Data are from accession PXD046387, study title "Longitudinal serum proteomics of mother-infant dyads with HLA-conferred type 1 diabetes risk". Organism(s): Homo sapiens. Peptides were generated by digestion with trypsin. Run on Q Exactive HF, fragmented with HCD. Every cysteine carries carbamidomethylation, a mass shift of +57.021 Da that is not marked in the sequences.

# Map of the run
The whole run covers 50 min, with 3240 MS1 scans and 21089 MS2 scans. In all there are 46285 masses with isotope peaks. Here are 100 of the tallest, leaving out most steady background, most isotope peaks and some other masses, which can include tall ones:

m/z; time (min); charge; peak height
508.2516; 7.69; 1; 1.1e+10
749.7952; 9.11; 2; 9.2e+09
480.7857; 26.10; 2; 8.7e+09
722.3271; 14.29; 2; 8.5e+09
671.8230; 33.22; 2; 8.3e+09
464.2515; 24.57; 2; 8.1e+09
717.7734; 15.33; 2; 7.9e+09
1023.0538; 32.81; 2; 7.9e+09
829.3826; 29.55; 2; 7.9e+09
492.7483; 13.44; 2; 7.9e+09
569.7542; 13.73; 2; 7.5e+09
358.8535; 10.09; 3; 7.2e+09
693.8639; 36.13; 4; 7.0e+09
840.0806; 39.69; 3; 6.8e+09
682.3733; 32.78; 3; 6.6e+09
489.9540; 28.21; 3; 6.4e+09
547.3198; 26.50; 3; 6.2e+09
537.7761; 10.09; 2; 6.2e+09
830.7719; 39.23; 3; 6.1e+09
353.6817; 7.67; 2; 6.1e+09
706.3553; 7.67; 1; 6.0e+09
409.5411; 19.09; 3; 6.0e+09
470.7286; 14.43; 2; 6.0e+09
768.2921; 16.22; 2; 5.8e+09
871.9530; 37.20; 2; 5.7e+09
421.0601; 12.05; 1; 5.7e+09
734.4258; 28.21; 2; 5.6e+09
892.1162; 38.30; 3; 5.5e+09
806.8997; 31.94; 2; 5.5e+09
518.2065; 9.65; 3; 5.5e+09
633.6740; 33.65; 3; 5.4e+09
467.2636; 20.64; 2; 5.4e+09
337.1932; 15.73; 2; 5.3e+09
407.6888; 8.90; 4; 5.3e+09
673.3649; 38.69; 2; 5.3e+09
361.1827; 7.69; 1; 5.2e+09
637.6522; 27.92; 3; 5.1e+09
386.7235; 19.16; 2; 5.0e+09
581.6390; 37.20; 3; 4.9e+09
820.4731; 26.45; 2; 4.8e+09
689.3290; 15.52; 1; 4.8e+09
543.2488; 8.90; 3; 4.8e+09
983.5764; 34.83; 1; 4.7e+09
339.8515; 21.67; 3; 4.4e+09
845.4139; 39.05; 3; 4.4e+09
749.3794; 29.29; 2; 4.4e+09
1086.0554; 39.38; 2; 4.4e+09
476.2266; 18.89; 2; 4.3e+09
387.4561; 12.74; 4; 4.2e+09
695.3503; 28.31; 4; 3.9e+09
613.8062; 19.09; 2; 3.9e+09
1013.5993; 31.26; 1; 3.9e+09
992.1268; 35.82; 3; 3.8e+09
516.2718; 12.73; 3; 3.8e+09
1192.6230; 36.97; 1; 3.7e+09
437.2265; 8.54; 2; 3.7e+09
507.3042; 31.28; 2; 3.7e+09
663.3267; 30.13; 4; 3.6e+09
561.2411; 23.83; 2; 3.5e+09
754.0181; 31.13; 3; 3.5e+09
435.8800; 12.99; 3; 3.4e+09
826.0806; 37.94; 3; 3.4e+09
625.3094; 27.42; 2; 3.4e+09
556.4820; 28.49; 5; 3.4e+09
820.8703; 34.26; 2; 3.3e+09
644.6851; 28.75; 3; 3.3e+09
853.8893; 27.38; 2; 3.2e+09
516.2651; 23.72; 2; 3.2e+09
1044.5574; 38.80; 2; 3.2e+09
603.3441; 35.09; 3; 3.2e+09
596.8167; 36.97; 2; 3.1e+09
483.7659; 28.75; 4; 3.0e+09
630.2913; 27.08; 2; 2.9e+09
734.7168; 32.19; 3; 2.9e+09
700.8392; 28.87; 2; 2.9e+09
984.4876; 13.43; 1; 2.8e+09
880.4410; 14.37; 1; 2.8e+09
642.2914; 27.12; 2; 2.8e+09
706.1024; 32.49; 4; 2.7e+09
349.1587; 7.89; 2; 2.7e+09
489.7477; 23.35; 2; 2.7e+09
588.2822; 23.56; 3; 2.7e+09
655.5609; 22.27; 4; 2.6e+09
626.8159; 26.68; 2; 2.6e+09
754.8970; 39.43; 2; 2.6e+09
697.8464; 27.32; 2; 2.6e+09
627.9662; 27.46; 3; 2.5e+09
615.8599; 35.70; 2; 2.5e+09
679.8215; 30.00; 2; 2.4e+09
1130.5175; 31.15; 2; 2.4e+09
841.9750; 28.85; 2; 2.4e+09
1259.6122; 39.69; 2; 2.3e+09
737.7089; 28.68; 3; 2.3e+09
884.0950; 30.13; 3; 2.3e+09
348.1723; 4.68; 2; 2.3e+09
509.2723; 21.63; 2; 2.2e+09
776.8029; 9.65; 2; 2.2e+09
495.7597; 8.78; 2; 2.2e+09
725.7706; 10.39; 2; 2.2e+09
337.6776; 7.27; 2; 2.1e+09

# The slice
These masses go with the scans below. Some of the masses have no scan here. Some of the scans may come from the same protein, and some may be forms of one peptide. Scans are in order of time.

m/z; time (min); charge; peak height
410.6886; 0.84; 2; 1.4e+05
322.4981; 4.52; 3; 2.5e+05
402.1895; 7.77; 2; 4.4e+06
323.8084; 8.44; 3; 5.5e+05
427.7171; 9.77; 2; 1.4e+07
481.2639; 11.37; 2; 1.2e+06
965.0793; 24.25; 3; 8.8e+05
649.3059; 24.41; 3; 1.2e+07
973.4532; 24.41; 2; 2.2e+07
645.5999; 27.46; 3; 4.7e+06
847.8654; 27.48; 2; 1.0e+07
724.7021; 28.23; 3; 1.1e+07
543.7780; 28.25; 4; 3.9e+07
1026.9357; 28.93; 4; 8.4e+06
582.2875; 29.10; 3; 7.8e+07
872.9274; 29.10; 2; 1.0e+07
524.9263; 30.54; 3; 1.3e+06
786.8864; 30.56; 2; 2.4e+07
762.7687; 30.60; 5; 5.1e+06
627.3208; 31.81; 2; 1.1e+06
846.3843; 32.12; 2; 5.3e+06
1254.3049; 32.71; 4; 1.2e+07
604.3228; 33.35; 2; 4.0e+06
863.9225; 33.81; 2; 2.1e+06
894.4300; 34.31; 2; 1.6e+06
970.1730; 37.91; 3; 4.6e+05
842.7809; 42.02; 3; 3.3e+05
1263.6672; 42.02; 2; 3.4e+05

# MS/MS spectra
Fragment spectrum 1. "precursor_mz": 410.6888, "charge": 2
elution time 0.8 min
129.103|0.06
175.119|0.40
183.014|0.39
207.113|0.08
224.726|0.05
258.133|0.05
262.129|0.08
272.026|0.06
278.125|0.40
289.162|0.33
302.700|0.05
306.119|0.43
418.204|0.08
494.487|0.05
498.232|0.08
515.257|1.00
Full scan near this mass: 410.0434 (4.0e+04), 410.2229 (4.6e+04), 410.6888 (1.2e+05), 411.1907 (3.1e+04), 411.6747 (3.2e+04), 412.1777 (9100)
Peak assignments:
ion	m/z
y1 +R	175.119
y2 +N	289.162
y3 +E	418.204
y4 +P	515.257
y4 2+	258.133
b3 +[Gln->pyro-Glu]-QGH	306.119
y4-NH3	498.232
a3	278.125
Putative IDs:
1) [Gln->pyro-Glu]-QGHPENR | 99%
Source protein: Selenoprotein P (SELENOP, P49908)

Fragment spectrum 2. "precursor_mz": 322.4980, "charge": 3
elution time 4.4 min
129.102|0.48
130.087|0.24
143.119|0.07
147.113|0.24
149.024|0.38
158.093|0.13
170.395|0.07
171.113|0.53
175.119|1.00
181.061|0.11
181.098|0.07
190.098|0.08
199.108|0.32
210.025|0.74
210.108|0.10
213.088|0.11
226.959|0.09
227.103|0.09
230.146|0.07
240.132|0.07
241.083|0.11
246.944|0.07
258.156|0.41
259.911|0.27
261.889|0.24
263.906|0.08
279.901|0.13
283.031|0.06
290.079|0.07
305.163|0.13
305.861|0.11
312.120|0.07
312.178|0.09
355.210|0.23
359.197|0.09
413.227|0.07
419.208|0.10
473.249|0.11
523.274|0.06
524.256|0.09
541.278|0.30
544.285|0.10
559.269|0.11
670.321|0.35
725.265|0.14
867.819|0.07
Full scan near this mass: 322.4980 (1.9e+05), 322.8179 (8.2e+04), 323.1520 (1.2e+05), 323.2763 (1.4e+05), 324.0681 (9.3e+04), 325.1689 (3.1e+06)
Peak assignments:
ion	m/z
y1 +R	175.119
y2 +H	312.178
y3 +T	413.227
b2 +PT	199.108
y1-NH3	158.093
y4-H2O	523.274
y4-NH3	524.256
b2-H2O	181.098
a2	171.113
Putative IDs:
1) PTPEQTHR | 99%
Source protein: Alpha-2-antiplasmin (SERPINF2, P08697)

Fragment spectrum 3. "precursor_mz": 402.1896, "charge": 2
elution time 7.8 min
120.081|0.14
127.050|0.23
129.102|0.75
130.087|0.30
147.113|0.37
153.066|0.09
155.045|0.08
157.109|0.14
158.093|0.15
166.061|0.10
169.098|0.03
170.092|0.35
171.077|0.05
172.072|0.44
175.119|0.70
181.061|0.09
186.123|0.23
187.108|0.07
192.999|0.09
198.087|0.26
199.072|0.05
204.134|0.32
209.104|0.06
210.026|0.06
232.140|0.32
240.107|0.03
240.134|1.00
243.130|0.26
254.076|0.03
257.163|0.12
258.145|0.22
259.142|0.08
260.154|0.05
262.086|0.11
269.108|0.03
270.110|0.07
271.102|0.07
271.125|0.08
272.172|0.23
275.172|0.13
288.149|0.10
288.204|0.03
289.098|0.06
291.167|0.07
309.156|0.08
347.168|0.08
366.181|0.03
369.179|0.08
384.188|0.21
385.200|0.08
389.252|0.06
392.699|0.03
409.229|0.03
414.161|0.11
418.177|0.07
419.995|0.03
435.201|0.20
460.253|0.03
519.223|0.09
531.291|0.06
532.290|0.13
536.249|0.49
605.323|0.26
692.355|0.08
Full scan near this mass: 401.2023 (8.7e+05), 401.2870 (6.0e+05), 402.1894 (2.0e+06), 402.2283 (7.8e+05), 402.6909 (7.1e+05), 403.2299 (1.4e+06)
Peak assignments:
ion	m/z
y1 +K	147.113
y2 +Q	275.172
y3 +C	435.201
y4 +T	536.249
b2 +N[Ammonia-loss]G	155.045
b4 +IT	369.179
y1-H2O	129.102
y1-NH3	130.087
y2-H2O	257.163
y2-NH3	258.145
y3-NH3	418.177
y4-NH3	519.223
a2	127.050
a3	240.134
Putative IDs:
1) N[Ammonia-loss]GITCQK | 60%
Source protein: Plasminogen (PLG, P00747), if the peptide is right

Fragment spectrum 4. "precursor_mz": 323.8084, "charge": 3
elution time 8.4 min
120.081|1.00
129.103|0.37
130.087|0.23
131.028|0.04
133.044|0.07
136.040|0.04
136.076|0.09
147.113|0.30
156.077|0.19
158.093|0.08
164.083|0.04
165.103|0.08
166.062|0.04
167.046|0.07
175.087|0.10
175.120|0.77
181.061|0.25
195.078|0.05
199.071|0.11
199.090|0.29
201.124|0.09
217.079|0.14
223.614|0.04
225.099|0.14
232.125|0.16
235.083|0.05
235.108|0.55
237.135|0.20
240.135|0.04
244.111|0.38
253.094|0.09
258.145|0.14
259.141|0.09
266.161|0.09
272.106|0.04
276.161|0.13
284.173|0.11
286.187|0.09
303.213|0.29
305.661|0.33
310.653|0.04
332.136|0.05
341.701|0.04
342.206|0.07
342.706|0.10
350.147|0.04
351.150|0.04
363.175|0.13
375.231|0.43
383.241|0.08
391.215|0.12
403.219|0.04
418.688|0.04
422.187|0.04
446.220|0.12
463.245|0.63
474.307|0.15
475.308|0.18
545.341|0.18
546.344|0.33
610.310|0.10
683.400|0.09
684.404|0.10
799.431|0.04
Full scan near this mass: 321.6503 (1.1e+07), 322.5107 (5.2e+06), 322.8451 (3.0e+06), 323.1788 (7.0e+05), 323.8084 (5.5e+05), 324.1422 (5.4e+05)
Peak assignments:
ion	m/z
y1 +R	175.120
y2 +K	303.213
y3 +C	463.245
y3 2+	232.125
y4 +F	610.310
y4 2+	305.661
y5 2+ +D	363.175
y1-NH3	158.093
y2-NH3	286.187
y3-NH3	446.220
y3-NH3 2+	223.614
y6-H2O 2+	418.688
a2	217.079
immonium F	120.081
immonium C(cam)	133.044
Putative IDs:
1) DEDFCKR | 99%
Source protein: Selenoprotein P (SELENOP, P49908)

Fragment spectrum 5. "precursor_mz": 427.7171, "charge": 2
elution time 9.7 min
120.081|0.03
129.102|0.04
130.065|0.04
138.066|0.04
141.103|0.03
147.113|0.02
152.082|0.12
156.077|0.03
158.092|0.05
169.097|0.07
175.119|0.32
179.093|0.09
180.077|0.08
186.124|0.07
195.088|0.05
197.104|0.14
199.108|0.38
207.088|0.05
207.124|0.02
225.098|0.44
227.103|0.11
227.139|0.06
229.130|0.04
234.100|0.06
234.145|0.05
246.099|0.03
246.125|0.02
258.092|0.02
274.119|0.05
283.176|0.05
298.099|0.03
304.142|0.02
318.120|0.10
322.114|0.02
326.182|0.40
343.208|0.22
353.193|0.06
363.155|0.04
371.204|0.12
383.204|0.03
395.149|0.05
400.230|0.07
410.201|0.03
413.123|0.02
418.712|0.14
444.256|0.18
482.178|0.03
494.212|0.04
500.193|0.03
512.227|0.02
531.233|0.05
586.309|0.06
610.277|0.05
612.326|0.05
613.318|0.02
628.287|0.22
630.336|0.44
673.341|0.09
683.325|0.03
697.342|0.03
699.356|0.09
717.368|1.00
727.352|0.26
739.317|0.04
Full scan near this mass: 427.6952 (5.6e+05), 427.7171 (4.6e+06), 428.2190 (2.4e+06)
Peak assignments:
ion	m/z
y1 +R	175.119
y3 +PA	343.208
y4 +T	444.256
y5 +W	630.336
y6 +S	717.368
b2 +HS	225.098
b4 +WT	512.227
y1-NH3	158.092
y2-NH3	229.130
y3-NH3	326.182
y5-H2O	612.326
y6-H2O	699.356
b2-H2O	207.088
b4-H2O	494.212
a2	197.104
precursor-H2O 2+	418.712
int PA-CO	141.103
int PA	169.097
int TP	199.108
int SW-CO	246.125
int SW	274.119
Putative IDs:
1) HSWTPAR | 99%
Source protein: Immunoglobulin lambda variable 7-43 (IGLV7-43, P04211) (or a close relative)

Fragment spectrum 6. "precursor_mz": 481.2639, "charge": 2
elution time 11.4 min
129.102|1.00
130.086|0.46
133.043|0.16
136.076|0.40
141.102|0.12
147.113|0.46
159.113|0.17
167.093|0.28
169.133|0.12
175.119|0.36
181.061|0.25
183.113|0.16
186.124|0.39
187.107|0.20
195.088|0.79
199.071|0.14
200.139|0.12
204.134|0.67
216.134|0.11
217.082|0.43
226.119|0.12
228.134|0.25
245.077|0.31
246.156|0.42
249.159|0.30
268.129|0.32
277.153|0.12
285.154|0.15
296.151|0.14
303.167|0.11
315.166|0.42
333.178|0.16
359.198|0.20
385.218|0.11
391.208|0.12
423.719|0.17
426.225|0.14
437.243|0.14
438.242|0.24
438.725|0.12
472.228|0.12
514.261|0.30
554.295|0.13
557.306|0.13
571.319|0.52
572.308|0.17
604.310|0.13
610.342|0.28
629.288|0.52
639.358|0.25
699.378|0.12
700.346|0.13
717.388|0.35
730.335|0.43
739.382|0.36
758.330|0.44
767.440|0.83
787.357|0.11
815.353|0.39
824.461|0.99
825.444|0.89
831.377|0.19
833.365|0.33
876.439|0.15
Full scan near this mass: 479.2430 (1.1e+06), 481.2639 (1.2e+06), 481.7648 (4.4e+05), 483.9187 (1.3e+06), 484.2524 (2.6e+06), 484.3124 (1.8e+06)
Peak assignments:
ion	m/z
y1 +R	175.119
y2 +A	246.156
y5 +PVE	571.319
y7 +PV	767.440
y8 +G	824.461
b2 +HG	195.088
b4 +PV	391.208
y5-NH3	554.295
a2	167.093
Putative IDs:
1) HGPVPVEAR | 99%
Source protein: Tenascin-X (TNXB, P22105)

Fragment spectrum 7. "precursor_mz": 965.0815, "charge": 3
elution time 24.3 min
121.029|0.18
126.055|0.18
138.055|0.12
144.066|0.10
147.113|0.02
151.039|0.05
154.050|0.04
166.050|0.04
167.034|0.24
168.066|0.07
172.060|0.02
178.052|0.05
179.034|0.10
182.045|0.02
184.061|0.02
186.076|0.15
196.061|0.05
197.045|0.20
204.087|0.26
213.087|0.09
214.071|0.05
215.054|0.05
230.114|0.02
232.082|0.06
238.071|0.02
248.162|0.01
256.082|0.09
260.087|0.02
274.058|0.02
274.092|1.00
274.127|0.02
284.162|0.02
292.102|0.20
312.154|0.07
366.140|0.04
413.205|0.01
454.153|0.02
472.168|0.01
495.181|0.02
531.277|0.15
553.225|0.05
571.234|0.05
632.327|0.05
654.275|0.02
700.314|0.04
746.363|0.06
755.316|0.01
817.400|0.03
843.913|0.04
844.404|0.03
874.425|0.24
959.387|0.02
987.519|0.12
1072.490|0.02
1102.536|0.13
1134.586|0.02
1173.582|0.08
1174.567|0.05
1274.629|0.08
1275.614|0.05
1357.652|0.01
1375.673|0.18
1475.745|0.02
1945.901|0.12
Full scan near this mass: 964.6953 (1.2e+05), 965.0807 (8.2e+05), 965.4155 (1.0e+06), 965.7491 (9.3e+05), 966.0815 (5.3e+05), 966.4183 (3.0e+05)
Peak assignments:
ion	m/z
y1 +K	147.113
y2 +T	248.162
y5 +PDA	531.277
y6 +T	632.327
y7 +N	746.363
y8 +A	817.400
y9 +G	874.425
y10 +I	987.519
y11 +D	1102.536
y12 +A	1173.582
y13 +T	1274.629
y14 +T	1375.673
y17 2+ +PDV	843.913
b3 +DGS	260.087
b5 +PD	472.168
b6 +V	571.234
b10	959.387
b11 +I	1072.490
y14-H2O	1357.652
b5-H2O	454.153
b6-H2O	553.225
b7-H2O	654.275
b8-H2O	755.316
HexNAc fragment oxonium	138.055
HexNAc fragment oxonium	144.066
HexNAc-2H2O oxonium	168.066
HexNAc-H2O oxonium	186.076
HexNAc oxonium	204.087
NeuAc-H2O oxonium	274.092
NeuAc oxonium	292.102
HexHexNAc oxonium	366.140
Y0	1945.901
int PD	213.087
int PDV	312.154
int PDVT	413.205
Putative IDs:
1) DGSPDVTTADIGANTPDATK + O-linked sugar of composition HexNAc1Hex1NeuAc2 (+947.323 Da) (site open) | 90%
Source protein: N-acetylmuramoyl-L-alanine amidase (PGLYRP2, Q96PD5)

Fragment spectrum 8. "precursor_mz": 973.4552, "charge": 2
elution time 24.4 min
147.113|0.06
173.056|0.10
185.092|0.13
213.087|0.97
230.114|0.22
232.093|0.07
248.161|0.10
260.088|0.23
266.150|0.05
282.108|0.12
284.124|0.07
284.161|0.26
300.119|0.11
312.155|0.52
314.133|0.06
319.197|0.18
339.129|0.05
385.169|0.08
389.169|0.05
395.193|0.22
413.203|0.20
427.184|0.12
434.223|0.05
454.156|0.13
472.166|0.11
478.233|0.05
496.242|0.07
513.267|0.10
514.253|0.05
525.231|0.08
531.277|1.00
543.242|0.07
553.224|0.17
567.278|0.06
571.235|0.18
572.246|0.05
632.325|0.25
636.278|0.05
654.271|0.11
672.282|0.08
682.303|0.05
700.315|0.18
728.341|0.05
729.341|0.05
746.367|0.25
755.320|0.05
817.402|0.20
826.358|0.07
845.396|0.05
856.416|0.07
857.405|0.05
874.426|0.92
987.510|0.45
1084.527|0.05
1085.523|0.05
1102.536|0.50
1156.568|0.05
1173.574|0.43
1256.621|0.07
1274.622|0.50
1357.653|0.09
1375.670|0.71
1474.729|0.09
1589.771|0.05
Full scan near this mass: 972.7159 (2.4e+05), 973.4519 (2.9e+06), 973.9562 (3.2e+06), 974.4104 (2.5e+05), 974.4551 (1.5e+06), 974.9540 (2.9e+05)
Peak assignments:
ion	m/z
y1 +K	147.113
y2 +T	248.161
y3 +A	319.197
y4 +D	434.223
y5 +P	531.277
y6 +T	632.325
y7 +N	746.367
y8 +A	817.402
y9 +G	874.426
y10 +I	987.510
y11 +D	1102.536
y12 +A	1173.574
y13 +T	1274.622
y14 +T	1375.670
y15 +V	1474.729
y16 +D	1589.771
b2 +DG	173.056
b3 +S	260.088
b5 +PD	472.166
b6 +V	571.235
b7 +T	672.282
y5-H2O	513.267
y5-NH3	514.253
y7-NH3	729.341
y9-H2O	856.416
y9-NH3	857.405
y11-H2O	1084.527
y13-H2O	1256.621
y14-H2O	1357.653
b4-H2O	339.129
b5-H2O	454.156
b6-H2O	553.224
b7-H2O	654.271
b8-H2O	755.320
b9-H2O	826.358
a3	232.093
a6	543.242
int SP	185.092
int PD	213.087
int SPD-H2O	282.108
int PDA	284.124
int SPD	300.119
int PDV	312.155
int TPD	314.133
int TPDA	385.169
int TTAD	389.169
int PDVT	413.203
y11-H2O iso1	1085.523
Putative IDs:
1) DGSPDVTTADIGANTPDATK | 99%
Source protein: N-acetylmuramoyl-L-alanine amidase (PGLYRP2, Q96PD5)

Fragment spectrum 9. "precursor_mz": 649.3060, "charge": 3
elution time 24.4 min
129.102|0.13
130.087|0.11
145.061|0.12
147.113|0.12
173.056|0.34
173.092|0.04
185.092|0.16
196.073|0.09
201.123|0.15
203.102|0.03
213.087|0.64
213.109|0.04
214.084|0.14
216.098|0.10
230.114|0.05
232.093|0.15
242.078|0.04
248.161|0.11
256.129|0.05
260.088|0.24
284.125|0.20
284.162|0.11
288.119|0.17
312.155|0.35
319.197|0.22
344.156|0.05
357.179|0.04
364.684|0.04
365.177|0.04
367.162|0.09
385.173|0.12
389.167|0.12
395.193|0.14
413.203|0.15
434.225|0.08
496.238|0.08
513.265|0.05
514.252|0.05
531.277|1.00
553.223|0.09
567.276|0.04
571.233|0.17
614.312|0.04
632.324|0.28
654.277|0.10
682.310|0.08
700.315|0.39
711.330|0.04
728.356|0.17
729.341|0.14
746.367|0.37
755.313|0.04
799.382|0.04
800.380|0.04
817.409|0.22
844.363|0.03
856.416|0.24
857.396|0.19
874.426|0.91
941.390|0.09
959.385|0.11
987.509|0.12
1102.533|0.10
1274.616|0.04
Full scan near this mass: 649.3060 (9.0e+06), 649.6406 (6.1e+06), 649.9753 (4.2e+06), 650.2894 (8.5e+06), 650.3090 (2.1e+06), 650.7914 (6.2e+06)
The same neutral mass as scan 8, at another charge and at about the same time. The peaks in common include that scan's y5, y6, y7, y8, y9, y10, y11 and y13.
Peak assignments:
ion	m/z
y1 +K	147.113
y2 +T	248.161
y3 +A	319.197
y4 +D	434.225
y5 +P	531.277
y6 +T	632.324
y7 +N	746.367
y8 +A	817.409
y9 +G	874.426
y10 +I	987.509
y11 +D	1102.533
y13 +TA	1274.616
b2 +DG	173.056
b3 +S	260.088
b6 +PDV	571.233
b9 +TTA	844.363
b10 +D	959.385
y1-H2O	129.102
y1-NH3	130.087
y5-H2O	513.265
y5-NH3	514.252
y6-H2O	614.312
y7-H2O	728.356
y7-NH3	729.341
y7-H2O 2+	364.684
y7-NH3 2+	365.177
y8-H2O	799.382
y8-NH3	800.380
y9-H2O	856.416
y9-NH3	857.396
b3-H2O	242.078
b6-H2O	553.223
b7-H2O	654.277
b8-H2O	755.313
b10-H2O	941.390
a2	145.061
a3	232.093
int TA	173.092
int SP	185.092
int VT	201.123
int TT	203.102
int PD	213.087
int NT	216.098
int PDA	284.125
int TAD	288.119
int PDV	312.155
int GANT	344.156
int ADIG	357.179
int TPDA	385.173
int TTAD	389.167
int PDVT	413.203
Putative IDs:
1) DGSPDVTTADIGANTPDATK | 99%
Source protein: N-acetylmuramoyl-L-alanine amidase (PGLYRP2, Q96PD5)

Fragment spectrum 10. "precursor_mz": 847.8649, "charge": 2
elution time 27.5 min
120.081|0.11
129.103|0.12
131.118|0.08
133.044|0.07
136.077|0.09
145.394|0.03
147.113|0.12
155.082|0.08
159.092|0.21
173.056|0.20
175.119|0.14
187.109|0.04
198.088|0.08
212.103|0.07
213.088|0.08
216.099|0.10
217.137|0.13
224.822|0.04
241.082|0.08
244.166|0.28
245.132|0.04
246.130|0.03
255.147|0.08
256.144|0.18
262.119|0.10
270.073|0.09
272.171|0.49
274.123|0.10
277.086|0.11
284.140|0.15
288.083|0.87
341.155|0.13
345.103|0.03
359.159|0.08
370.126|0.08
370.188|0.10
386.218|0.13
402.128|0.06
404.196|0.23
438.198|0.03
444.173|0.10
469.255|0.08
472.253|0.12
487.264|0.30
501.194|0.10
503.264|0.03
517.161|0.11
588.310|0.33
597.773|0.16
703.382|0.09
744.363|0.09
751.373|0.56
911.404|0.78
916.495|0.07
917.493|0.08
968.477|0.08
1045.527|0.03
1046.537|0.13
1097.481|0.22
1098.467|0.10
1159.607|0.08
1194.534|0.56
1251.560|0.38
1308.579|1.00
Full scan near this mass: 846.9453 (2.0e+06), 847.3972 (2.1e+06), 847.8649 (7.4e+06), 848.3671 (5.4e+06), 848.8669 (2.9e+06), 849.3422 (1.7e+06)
Peak assignments:
ion	m/z
y1 +R	175.119
y2 +P	272.171
y3 +N	386.218
y4 +T	487.264
y5 +T	588.310
y6 +Y	751.373
y7 +C	911.404
y8 +W	1097.481
y9 +P	1194.534
y9 2+	597.773
y10 +G	1251.560
y11 +G	1308.579
b2 +DG	173.056
b3 +D	288.083
b5 +VG	444.173
b6 +G	501.194
y2-NH3	255.147
y4-H2O	469.255
b3-H2O	270.073
int GP	155.082
int TN-H2O	198.088
int NP	212.103
int TN	216.099
int PW-CO	256.144
int PW	284.140
immonium C(cam)	133.044
immonium Y	136.077
immonium W	159.092
Putative IDs:
1) DGDVGGPWCYTTNPR | 99%
Source protein: Plasminogen (PLG, P00747)

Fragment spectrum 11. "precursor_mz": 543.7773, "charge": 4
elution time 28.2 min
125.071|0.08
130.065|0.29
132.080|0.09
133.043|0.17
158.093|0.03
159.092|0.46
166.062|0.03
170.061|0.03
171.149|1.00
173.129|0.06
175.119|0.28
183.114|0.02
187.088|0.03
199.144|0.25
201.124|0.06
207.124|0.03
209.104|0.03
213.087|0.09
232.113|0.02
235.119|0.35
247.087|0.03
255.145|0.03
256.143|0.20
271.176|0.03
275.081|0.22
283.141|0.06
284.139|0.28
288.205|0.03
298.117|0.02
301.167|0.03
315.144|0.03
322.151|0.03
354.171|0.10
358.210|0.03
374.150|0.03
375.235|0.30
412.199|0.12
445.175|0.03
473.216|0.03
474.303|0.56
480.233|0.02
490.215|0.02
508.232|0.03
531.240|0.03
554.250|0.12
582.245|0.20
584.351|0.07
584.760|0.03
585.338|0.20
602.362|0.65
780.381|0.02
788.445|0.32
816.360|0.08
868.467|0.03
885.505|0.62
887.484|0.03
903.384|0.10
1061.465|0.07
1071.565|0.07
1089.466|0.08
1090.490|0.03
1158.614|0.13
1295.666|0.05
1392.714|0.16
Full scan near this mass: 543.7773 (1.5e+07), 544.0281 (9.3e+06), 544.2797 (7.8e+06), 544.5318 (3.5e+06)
Peak assignments:
ion	m/z
y1 +R	175.119
y2 +L	288.205
y3 +S	375.235
y4 +V	474.303
y5 +Q	602.362
y6 +W	788.445
y7 +P	885.505
y8 +W	1071.565
y9 +S	1158.614
y10 +H	1295.666
y11 +P	1392.714
b2 +VV	199.144
b5 +GGC	473.216
b8 +VAH	780.381
y1-NH3	158.093
y2-NH3	271.176
y3-NH3	358.210
y5-H2O	584.351
y5-NH3	585.338
y7-NH3	868.467
a2	171.149
int SL-CO	173.129
int SL-H2O	183.114
int SL	201.124
int HP-CO	207.124
int AH	209.104
int HP	235.119
int WP-CO	256.143
int GGC	275.081
int WP	284.139
int WQ	315.144
int PHS	322.151
int VGGC	374.150
int PWQ	412.199
int PHSW	508.232
immonium C(cam)	133.043
immonium W	159.092
Putative IDs:
1) VVGGCVAHPHSWPWQVSLR | 99%
Source protein: Plasminogen (PLG, P00747)

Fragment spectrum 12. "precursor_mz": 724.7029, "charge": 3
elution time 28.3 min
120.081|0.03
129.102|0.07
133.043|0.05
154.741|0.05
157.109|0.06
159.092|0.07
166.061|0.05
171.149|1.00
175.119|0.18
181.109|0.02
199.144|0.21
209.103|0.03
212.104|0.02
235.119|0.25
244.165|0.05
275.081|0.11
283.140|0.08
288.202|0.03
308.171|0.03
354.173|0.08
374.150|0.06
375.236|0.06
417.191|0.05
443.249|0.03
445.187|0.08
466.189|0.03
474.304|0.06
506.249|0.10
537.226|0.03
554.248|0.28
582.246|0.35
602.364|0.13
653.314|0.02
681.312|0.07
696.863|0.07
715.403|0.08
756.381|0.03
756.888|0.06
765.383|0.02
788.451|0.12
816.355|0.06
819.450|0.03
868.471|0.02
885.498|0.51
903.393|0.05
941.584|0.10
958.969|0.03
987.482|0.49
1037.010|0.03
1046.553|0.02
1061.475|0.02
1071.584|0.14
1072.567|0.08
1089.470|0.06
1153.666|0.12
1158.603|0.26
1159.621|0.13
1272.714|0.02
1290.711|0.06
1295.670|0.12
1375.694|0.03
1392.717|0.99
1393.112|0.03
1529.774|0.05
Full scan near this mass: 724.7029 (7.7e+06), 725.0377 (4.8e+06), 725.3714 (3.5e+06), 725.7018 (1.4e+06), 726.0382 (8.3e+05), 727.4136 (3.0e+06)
Same neutral mass as scan 11, in a different charge state and at about the same time. Recurring here: scan 11's y4, y5, y6, y7, y8, y9, y10 and y11.
Peak assignments:
ion	m/z
y1 +R	175.119
y2 +L	288.202
y3 +S	375.236
y4 +V	474.304
y5 +Q	602.364
y6 +W	788.451
y7 +P	885.498
y7 2+	443.249
y8 +W	1071.584
y9 +S	1158.603
y10 +H	1295.670
y11 +P	1392.717
y11 2+	696.863
y12 +H	1529.774
y12 2+	765.383
y16 2+	958.969
y17 2+ +G	987.482
y18 2+ +V	1037.010
b2 +VV	199.144
y1-H2O	157.109
y7-NH3	868.471
y11-NH3	1375.694
y12-H2O 2+	756.381
y12-NH3 2+	756.888
a2	171.149
int AH-CO	181.109
int AH	209.103
int HP	235.119
int GGC	275.081
int VAH	308.171
int VGGC	374.150
immonium C(cam)	133.043
immonium W	159.092
Putative IDs:
1) VVGGCVAHPHSWPWQVSLR | 99%
Source protein: Plasminogen (PLG, P00747)

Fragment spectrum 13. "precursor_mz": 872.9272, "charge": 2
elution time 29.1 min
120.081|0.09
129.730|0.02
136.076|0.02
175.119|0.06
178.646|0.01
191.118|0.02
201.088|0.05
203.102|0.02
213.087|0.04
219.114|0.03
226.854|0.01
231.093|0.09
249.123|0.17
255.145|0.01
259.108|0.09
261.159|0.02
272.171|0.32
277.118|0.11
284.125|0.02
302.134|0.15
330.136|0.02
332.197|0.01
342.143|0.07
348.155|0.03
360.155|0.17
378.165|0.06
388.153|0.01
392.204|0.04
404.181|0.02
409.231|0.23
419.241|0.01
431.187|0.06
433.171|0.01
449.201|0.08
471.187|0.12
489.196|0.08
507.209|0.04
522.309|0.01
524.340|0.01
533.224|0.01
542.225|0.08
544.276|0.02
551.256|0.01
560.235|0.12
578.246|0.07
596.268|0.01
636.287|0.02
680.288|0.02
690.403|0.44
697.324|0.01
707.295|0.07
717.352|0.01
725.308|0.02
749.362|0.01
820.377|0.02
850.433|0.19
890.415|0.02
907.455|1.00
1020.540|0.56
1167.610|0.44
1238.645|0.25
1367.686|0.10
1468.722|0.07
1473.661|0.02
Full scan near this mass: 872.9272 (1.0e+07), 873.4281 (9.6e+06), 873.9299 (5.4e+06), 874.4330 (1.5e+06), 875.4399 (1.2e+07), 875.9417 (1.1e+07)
Peak assignments:
ion	m/z
y1 +R	175.119
y2 +P	272.171
y3 +H	409.231
y4 +I	522.309
y6 +PA	690.403
y7 +C	850.433
y8 +G	907.455
y9 +L	1020.540
y10 +F	1167.610
y11 +A	1238.645
y12 +E	1367.686
y13 +T	1468.722
b2 +EF	277.118
b3 +T	378.165
b4 +E	507.209
b5 +A	578.246
b6 +F	725.308
y2-NH3	255.145
y3-NH3	392.204
b2-H2O	259.108
b3-H2O	360.155
b4-H2O	489.196
b5-H2O	560.235
b6-H2O	707.295
a2	249.123
int AF-CO	191.118
int EA	201.088
int AF	219.114
int FL	261.159
int TEA-H2O	284.125
int TEA	302.134
int AFL	332.197
int EAF	348.155
int PAIH	419.241
int FTEA	449.201
immonium F	120.081
Putative IDs:
1) EFTEAFLGCPAIHPR | 99%
Source protein: N-acetylmuramoyl-L-alanine amidase (PGLYRP2, Q96PD5)

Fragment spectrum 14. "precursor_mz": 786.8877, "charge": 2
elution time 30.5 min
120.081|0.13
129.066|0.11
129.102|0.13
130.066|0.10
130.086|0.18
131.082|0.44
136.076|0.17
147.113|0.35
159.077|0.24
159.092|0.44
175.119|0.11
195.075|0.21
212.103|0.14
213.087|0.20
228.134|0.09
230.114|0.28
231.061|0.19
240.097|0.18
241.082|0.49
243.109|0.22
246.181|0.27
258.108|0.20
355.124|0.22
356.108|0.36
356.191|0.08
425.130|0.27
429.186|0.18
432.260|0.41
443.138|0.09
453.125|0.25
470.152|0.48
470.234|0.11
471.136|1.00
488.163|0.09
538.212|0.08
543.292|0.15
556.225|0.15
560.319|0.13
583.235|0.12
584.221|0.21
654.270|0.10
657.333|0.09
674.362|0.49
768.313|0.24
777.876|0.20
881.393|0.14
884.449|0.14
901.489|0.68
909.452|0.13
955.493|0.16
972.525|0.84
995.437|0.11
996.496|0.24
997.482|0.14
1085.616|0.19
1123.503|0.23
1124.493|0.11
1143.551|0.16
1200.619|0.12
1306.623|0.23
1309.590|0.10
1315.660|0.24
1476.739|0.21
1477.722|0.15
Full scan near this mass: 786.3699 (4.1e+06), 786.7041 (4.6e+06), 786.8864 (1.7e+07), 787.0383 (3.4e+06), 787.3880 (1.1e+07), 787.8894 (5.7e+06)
Peak assignments:
ion	m/z
y1 +K	147.113
y2 +V	246.181
y3 +W	432.260
y4 +Q	560.319
y5 +N	674.362
y7 +NI	901.489
y8 +A	972.525
y9 +L	1085.616
y11 +DD	1315.660
b2 +QE	258.108
b4 +DD	488.163
y1-H2O	129.102
y1-NH3	130.086
y4-NH3	543.292
y5-NH3	657.333
y8-NH3	955.493
b2-H2O	240.097
b2-NH3	241.082
b3-H2O	355.124
b3-NH3	356.108
b4-H2O	470.152
b4-NH3	471.136
b5-H2O	583.235
b5-NH3	584.221
b6-H2O	654.270
b7-H2O	768.313
b8-H2O	881.393
b9-H2O	995.437
b10-H2O	1123.503
b10-NH3	1124.493
b11-H2O	1309.590
a2	230.114
precursor-H2O 2+	777.876
int NI	228.134
int DD	231.061
int NQ	243.109
int INQ	356.191
int NQW	429.186
int NINQ	470.234
immonium W	159.092
Putative IDs:
1) QEDDLANINQWVK | 99%
Source protein: Alpha-2-antiplasmin (SERPINF2, P08697)

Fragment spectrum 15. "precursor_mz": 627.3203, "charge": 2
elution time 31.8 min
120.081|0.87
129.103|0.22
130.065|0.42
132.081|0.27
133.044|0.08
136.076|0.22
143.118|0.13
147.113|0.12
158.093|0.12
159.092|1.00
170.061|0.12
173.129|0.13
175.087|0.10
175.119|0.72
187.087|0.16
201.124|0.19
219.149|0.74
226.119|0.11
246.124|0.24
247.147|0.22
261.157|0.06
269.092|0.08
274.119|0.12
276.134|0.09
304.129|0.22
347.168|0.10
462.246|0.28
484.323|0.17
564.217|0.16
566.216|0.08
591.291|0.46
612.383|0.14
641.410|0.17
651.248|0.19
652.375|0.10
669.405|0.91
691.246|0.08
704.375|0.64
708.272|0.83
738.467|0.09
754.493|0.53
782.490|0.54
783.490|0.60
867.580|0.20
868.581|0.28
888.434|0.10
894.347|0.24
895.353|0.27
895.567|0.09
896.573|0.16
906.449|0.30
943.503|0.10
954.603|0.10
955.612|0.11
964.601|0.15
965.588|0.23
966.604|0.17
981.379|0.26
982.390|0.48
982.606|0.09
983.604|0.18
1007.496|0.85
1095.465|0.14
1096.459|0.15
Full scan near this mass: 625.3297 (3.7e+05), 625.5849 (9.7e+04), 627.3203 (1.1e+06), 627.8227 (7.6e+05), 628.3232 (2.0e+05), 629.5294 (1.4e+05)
Peak assignments:
ion	m/z
y1 +R	175.119
y4 +GVM	462.246
y5 +E	591.291
y6 +I	704.375
y7 +W[Oxidation]	906.449
y8 +T	1007.496
b2 +FV	247.147
y1-NH3	158.093
y7-H2O	888.434
a2	219.149
immonium F	120.081
immonium W	159.092
Putative IDs:
1) FVTW[Oxidation]IEGVMR | 90%
Source protein: Plasminogen (PLG, P00747)

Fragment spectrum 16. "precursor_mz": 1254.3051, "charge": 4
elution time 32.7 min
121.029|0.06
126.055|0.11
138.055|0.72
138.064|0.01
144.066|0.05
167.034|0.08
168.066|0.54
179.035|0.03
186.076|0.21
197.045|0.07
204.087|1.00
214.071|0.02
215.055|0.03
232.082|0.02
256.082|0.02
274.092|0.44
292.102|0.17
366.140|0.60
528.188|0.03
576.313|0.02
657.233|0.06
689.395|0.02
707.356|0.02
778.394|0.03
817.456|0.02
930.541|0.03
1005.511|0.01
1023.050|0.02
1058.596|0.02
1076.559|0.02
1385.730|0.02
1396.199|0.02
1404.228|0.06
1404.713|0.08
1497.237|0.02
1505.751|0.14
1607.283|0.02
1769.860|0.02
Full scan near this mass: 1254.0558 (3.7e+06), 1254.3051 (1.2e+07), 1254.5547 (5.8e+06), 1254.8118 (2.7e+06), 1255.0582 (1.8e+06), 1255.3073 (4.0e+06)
Peak assignments:
ion	m/z
b5	576.313
b6 +L	689.395
b7 +Q	817.456
b8 +L	930.541
b9 +Q	1058.596
HexNAc fragment oxonium	138.055
HexNAc fragment oxonium	144.066
HexNAc-2H2O oxonium	168.066
HexNAc-H2O oxonium	186.076
HexNAc oxonium	204.087
NeuAc-H2O oxonium	274.092
NeuAc oxonium	292.102
HexHexNAc oxonium	366.140
Hex2HexNAc oxonium	528.188
HexHexNAcNeuAc oxonium	657.233
Y1 2+	1505.751
Y2 2+	1607.283
Putative IDs:
1) LEPVHLQLQCMSQEQLAQVAAN[Glycan:HexNAc4Hex5NeuAc2]ATK picked at isotope +2 | 90%
Source protein: N-acetylmuramoyl-L-alanine amidase (PGLYRP2, Q96PD5)

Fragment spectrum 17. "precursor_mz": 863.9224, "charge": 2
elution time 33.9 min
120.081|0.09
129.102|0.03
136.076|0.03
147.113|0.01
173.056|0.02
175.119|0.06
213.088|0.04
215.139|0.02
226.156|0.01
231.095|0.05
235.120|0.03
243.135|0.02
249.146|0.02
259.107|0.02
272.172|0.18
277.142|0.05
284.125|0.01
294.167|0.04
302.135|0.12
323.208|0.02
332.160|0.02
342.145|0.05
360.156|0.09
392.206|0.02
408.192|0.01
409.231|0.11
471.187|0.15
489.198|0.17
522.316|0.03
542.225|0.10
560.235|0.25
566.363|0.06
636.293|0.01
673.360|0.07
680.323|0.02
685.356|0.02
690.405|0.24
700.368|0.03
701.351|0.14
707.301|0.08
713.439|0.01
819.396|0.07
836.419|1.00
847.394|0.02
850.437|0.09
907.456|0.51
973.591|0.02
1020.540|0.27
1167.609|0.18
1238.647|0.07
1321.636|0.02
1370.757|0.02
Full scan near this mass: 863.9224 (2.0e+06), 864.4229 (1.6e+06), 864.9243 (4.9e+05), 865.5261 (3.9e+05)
Compared with scan 13, the neutral mass is about 18.01 Da lighter. Shared peaks include scan 13's y3, y4, y6, y7, y8, y9, y10 and y11. Moved by the same mass: that scan's b2 to 259.107, b3 to 360.156, b4 to 489.198, b5 to 560.235, b6 to 707.301.
Peak assignments:
ion	m/z
y1 +R	175.119
y2 +P	272.172
y3 +H	409.231
y4 +I	522.316
y6 +PA	690.405
y7 +C	850.437
y8 +G	907.456
y9 +L	1020.540
y10 +F	1167.609
y11 +A	1238.647
b2 +[Glu->pyro-Glu]-EF	259.107
b3 +T	360.156
b4 +E	489.198
b5 +A	560.235
b6 +F	707.301
y3-NH3	392.206
b3-H2O	342.145
b4-H2O	471.187
b5-H2O	542.225
a3	332.160
int HP	235.120
int TEA-H2O	284.125
int TEA	302.135
immonium F	120.081
Putative IDs:
1) [Glu->pyro-Glu]-EFTEAFLGCPAIHPR | 75%
Source protein: N-acetylmuramoyl-L-alanine amidase (PGLYRP2, Q96PD5), if the peptide is right

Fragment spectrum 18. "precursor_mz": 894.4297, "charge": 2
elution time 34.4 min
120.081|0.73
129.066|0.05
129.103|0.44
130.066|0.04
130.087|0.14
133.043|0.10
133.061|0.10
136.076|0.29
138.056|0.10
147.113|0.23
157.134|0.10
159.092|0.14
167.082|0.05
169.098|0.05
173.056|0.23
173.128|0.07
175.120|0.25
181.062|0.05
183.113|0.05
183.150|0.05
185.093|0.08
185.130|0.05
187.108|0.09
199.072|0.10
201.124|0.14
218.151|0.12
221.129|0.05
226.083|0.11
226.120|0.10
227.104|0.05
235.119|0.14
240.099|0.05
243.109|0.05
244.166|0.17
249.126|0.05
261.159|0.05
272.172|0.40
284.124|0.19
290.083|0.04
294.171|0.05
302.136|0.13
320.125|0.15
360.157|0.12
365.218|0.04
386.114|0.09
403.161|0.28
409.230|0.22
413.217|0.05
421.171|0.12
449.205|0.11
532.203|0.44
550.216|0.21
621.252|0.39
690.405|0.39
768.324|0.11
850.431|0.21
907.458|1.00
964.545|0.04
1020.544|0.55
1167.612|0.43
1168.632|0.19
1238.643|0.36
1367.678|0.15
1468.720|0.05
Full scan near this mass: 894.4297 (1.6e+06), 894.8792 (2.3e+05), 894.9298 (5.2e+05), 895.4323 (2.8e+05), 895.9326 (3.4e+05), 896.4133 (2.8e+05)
Relative to scan 13, the neutral mass is about 43.01 Da heavier. The peaks in common include scan 13's y3, y6, y7, y8, y9, y10, y11 and y12. Moved by the same mass: scan 13's b2 to 320.125, b3 to 421.171, b4 to 550.216, b5 to 621.252, b6 to 768.324.
Peak assignments:
ion	m/z
y1 +R	175.120
y2 +P	272.172
y3 +H	409.230
y6 +PAI	690.405
y7 +C	850.431
y8 +G	907.458
y9 +L	1020.544
y10 +F	1167.612
y11 +A	1238.643
y12 +E	1367.678
b1 +[Carbamyl]-E	173.056
b2 +F	320.125
b3 +T	421.171
b4 +E	550.216
b5 +A	621.252
b6 +F	768.324
b3-H2O	403.161
b4-H2O	532.203
int AI-CO	157.134
int PA	169.098
int AI	185.130
int FT-CO	221.129
int HP	235.119
int FT	249.126
int FL	261.159
int TEA-H2O	284.124
int TEA	302.136
int FTEA	449.205
immonium F	120.081
immonium C(cam)	133.043
Putative IDs:
1) [Carbamyl]-EFTEAFLGCPAIHPR | 90%
Source protein: N-acetylmuramoyl-L-alanine amidase (PGLYRP2, Q96PD5)

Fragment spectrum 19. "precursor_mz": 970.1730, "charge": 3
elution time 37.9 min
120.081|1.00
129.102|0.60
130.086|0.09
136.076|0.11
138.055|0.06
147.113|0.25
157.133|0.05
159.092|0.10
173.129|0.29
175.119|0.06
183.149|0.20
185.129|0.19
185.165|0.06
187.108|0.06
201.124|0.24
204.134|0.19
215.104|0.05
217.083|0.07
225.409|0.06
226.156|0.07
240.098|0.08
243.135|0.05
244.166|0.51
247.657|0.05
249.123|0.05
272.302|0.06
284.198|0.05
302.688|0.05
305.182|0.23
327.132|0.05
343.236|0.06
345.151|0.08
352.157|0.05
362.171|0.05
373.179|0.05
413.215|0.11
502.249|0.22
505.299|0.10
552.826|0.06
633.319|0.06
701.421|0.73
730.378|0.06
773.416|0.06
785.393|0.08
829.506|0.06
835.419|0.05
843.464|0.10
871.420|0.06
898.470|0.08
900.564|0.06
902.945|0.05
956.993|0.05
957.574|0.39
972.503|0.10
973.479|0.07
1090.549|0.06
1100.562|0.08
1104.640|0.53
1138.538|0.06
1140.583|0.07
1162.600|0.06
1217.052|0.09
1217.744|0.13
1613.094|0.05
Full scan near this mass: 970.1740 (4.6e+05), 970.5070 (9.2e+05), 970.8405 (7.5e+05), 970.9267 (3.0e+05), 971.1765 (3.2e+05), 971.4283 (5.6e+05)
Peak assignments:
ion	m/z
y1 +K	147.113
y2 +G	204.134
y3 +T	305.182
y5 +SL	505.299
y6 2+ +V	302.688
y7 +P	701.421
y8 +K	829.506
y9 +A	900.564
y10 +G	957.574
y11 +F	1104.640
y11 2+	552.826
y12 +L	1217.744
b3 +[Carbamyl]-GFP	345.151
b9	1090.549
b15 2+	902.945
y1-H2O	129.102
y1-NH3	130.086
y2-NH3	187.108
y4-NH3 2+	201.124
int SE	217.083
int KP	226.156
int LE	243.135
int PIKEDF	730.378
immonium F	120.081
Putative IDs:
1) [Carbamyl]-GFPIKEDFLEQSEQLFGAKPVSLTGK | 75%
Source protein: Alpha-2-antiplasmin (SERPINF2, P08697), if the peptide is right

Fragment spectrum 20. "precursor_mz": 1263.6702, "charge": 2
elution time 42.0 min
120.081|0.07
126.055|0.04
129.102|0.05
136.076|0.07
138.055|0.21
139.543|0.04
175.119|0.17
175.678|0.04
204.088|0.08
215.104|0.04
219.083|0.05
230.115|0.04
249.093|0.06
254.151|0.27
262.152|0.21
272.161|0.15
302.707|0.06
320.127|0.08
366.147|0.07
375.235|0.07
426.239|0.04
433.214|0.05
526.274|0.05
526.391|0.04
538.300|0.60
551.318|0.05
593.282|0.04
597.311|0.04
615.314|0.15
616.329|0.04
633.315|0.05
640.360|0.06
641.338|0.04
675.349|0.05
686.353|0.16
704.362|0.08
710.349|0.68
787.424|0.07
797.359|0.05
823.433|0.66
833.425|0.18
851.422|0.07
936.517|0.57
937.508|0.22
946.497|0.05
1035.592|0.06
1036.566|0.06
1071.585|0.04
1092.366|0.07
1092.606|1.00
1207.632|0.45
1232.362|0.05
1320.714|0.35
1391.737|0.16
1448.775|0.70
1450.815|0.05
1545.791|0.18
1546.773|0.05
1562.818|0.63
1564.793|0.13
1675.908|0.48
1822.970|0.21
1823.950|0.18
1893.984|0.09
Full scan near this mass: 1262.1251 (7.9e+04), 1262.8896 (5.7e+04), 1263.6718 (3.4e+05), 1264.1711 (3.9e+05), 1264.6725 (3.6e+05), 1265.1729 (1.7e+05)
Peak assignments:
ion	m/z
y1 +R	175.119
y2 +S	262.152
y3 +L	375.235
y4 +Y	538.300
y6 +GD	710.349
y7 +L	823.433
y8 +I	936.517
y9 +V	1035.592
y10 +G	1092.606
y11 +D	1207.632
y12 +L	1320.714
y13 +A	1391.737
y14 +G	1448.775
y15 +N	1562.818
y16 +L	1675.908
y17 +F	1822.970
y18 +A	1893.984
b3 +ASL	272.161
b7	704.362
b8 +F	851.422
y15-NH3	1545.791
b3-H2O	254.151
b6-H2O	615.314
b7-H2O	686.353
b8-H2O	833.425
b9-H2O	946.497
b11-CH4SO	1071.585
int TM[Oxidation]	249.093
int TM[Oxidation]A	320.127
int M[Oxidation]AF	366.147
int LTM[Oxidation]A	433.214
immonium F	120.081
immonium Y	136.076
Putative IDs:
1) ASLLTM[Oxidation]AFLNGALDGVILGDYLSR | 99%
Source protein: N-acetylmuramoyl-L-alanine amidase (PGLYRP2, Q96PD5)

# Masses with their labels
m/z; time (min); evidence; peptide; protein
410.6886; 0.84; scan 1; [Gln->pyro-Glu]-QGHPENR; SELENOP
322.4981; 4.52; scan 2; PTPEQTHR; SERPINF2
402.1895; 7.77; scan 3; N[Ammonia-loss]GITCQK (uncertain); PLG, if the peptide is right
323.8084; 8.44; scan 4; DEDFCKR; SELENOP
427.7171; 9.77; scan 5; HSWTPAR; IGLV7-43 (or a close relative)
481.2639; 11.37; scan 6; HGPVPVEAR; TNXB
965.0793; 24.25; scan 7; DGSPDVTTADIGANTPDATK, carrying O-linked sugar of composition HexNAc1Hex1NeuAc2 (+947.323 Da) at an undetermined site; PGLYRP2
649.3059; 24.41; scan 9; DGSPDVTTADIGANTPDATK; PGLYRP2
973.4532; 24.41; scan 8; DGSPDVTTADIGANTPDATK; PGLYRP2
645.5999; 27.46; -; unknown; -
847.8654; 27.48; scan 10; DGDVGGPWCYTTNPR; PLG
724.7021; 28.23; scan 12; VVGGCVAHPHSWPWQVSLR; PLG
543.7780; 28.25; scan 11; VVGGCVAHPHSWPWQVSLR; PLG
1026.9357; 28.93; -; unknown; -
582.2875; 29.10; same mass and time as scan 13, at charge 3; EFTEAFLGCPAIHPR; PGLYRP2
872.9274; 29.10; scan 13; EFTEAFLGCPAIHPR; PGLYRP2
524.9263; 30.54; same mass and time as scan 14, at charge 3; QEDDLANINQWVK; SERPINF2
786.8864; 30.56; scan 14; QEDDLANINQWVK; SERPINF2
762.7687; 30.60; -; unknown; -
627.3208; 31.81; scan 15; FVTW[Oxidation]IEGVMR; PLG
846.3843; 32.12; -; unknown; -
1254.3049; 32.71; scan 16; LEPVHLQLQCMSQEQLAQVAAN[Glycan:HexNAc4Hex5NeuAc2]ATK picked at isotope +2; PGLYRP2
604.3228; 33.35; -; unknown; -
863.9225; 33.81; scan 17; [Glu->pyro-Glu]-EFTEAFLGCPAIHPR (uncertain); PGLYRP2, if the peptide is right
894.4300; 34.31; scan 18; [Carbamyl]-EFTEAFLGCPAIHPR; PGLYRP2
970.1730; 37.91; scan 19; [Carbamyl]-GFPIKEDFLEQSEQLFGAKPVSLTGK (uncertain); SERPINF2, if the peptide is right
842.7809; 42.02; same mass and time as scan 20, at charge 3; ASLLTM[Oxidation]AFLNGALDGVILGDYLSR; PGLYRP2
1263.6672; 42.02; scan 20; ASLLTM[Oxidation]AFLNGALDGVILGDYLSR; PGLYRP2

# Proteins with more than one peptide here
- Scans 1 and 4: 2 peptides of Selenoprotein P (SELENOP, P49908). These scans cover residues 182-188 and 255-261 of its 381 residues.
- Scans 2 and 14: 2 peptides of Alpha-2-antiplasmin (SERPINF2, P08697). These scans cover residues 74-81 and 197-209 of its 491 residues. Scan 19 may belong here too.
- Scans 7, 8, 9, 13, 16, 18 and 20: 4 peptides of N-acetylmuramoyl-L-alanine amidase (PGLYRP2, Q96PD5). These scans cover residues 175-194, 265-288 and 346-385 of its 576 residues. Scan 17 may belong here too.
- Scans 10, 11, 12 and 15: 3 peptides of Plasminogen (PLG, P00747). These scans cover residues 535-549, 581-599 and 799-808 of its 810 residues. Scan 3 may belong here too.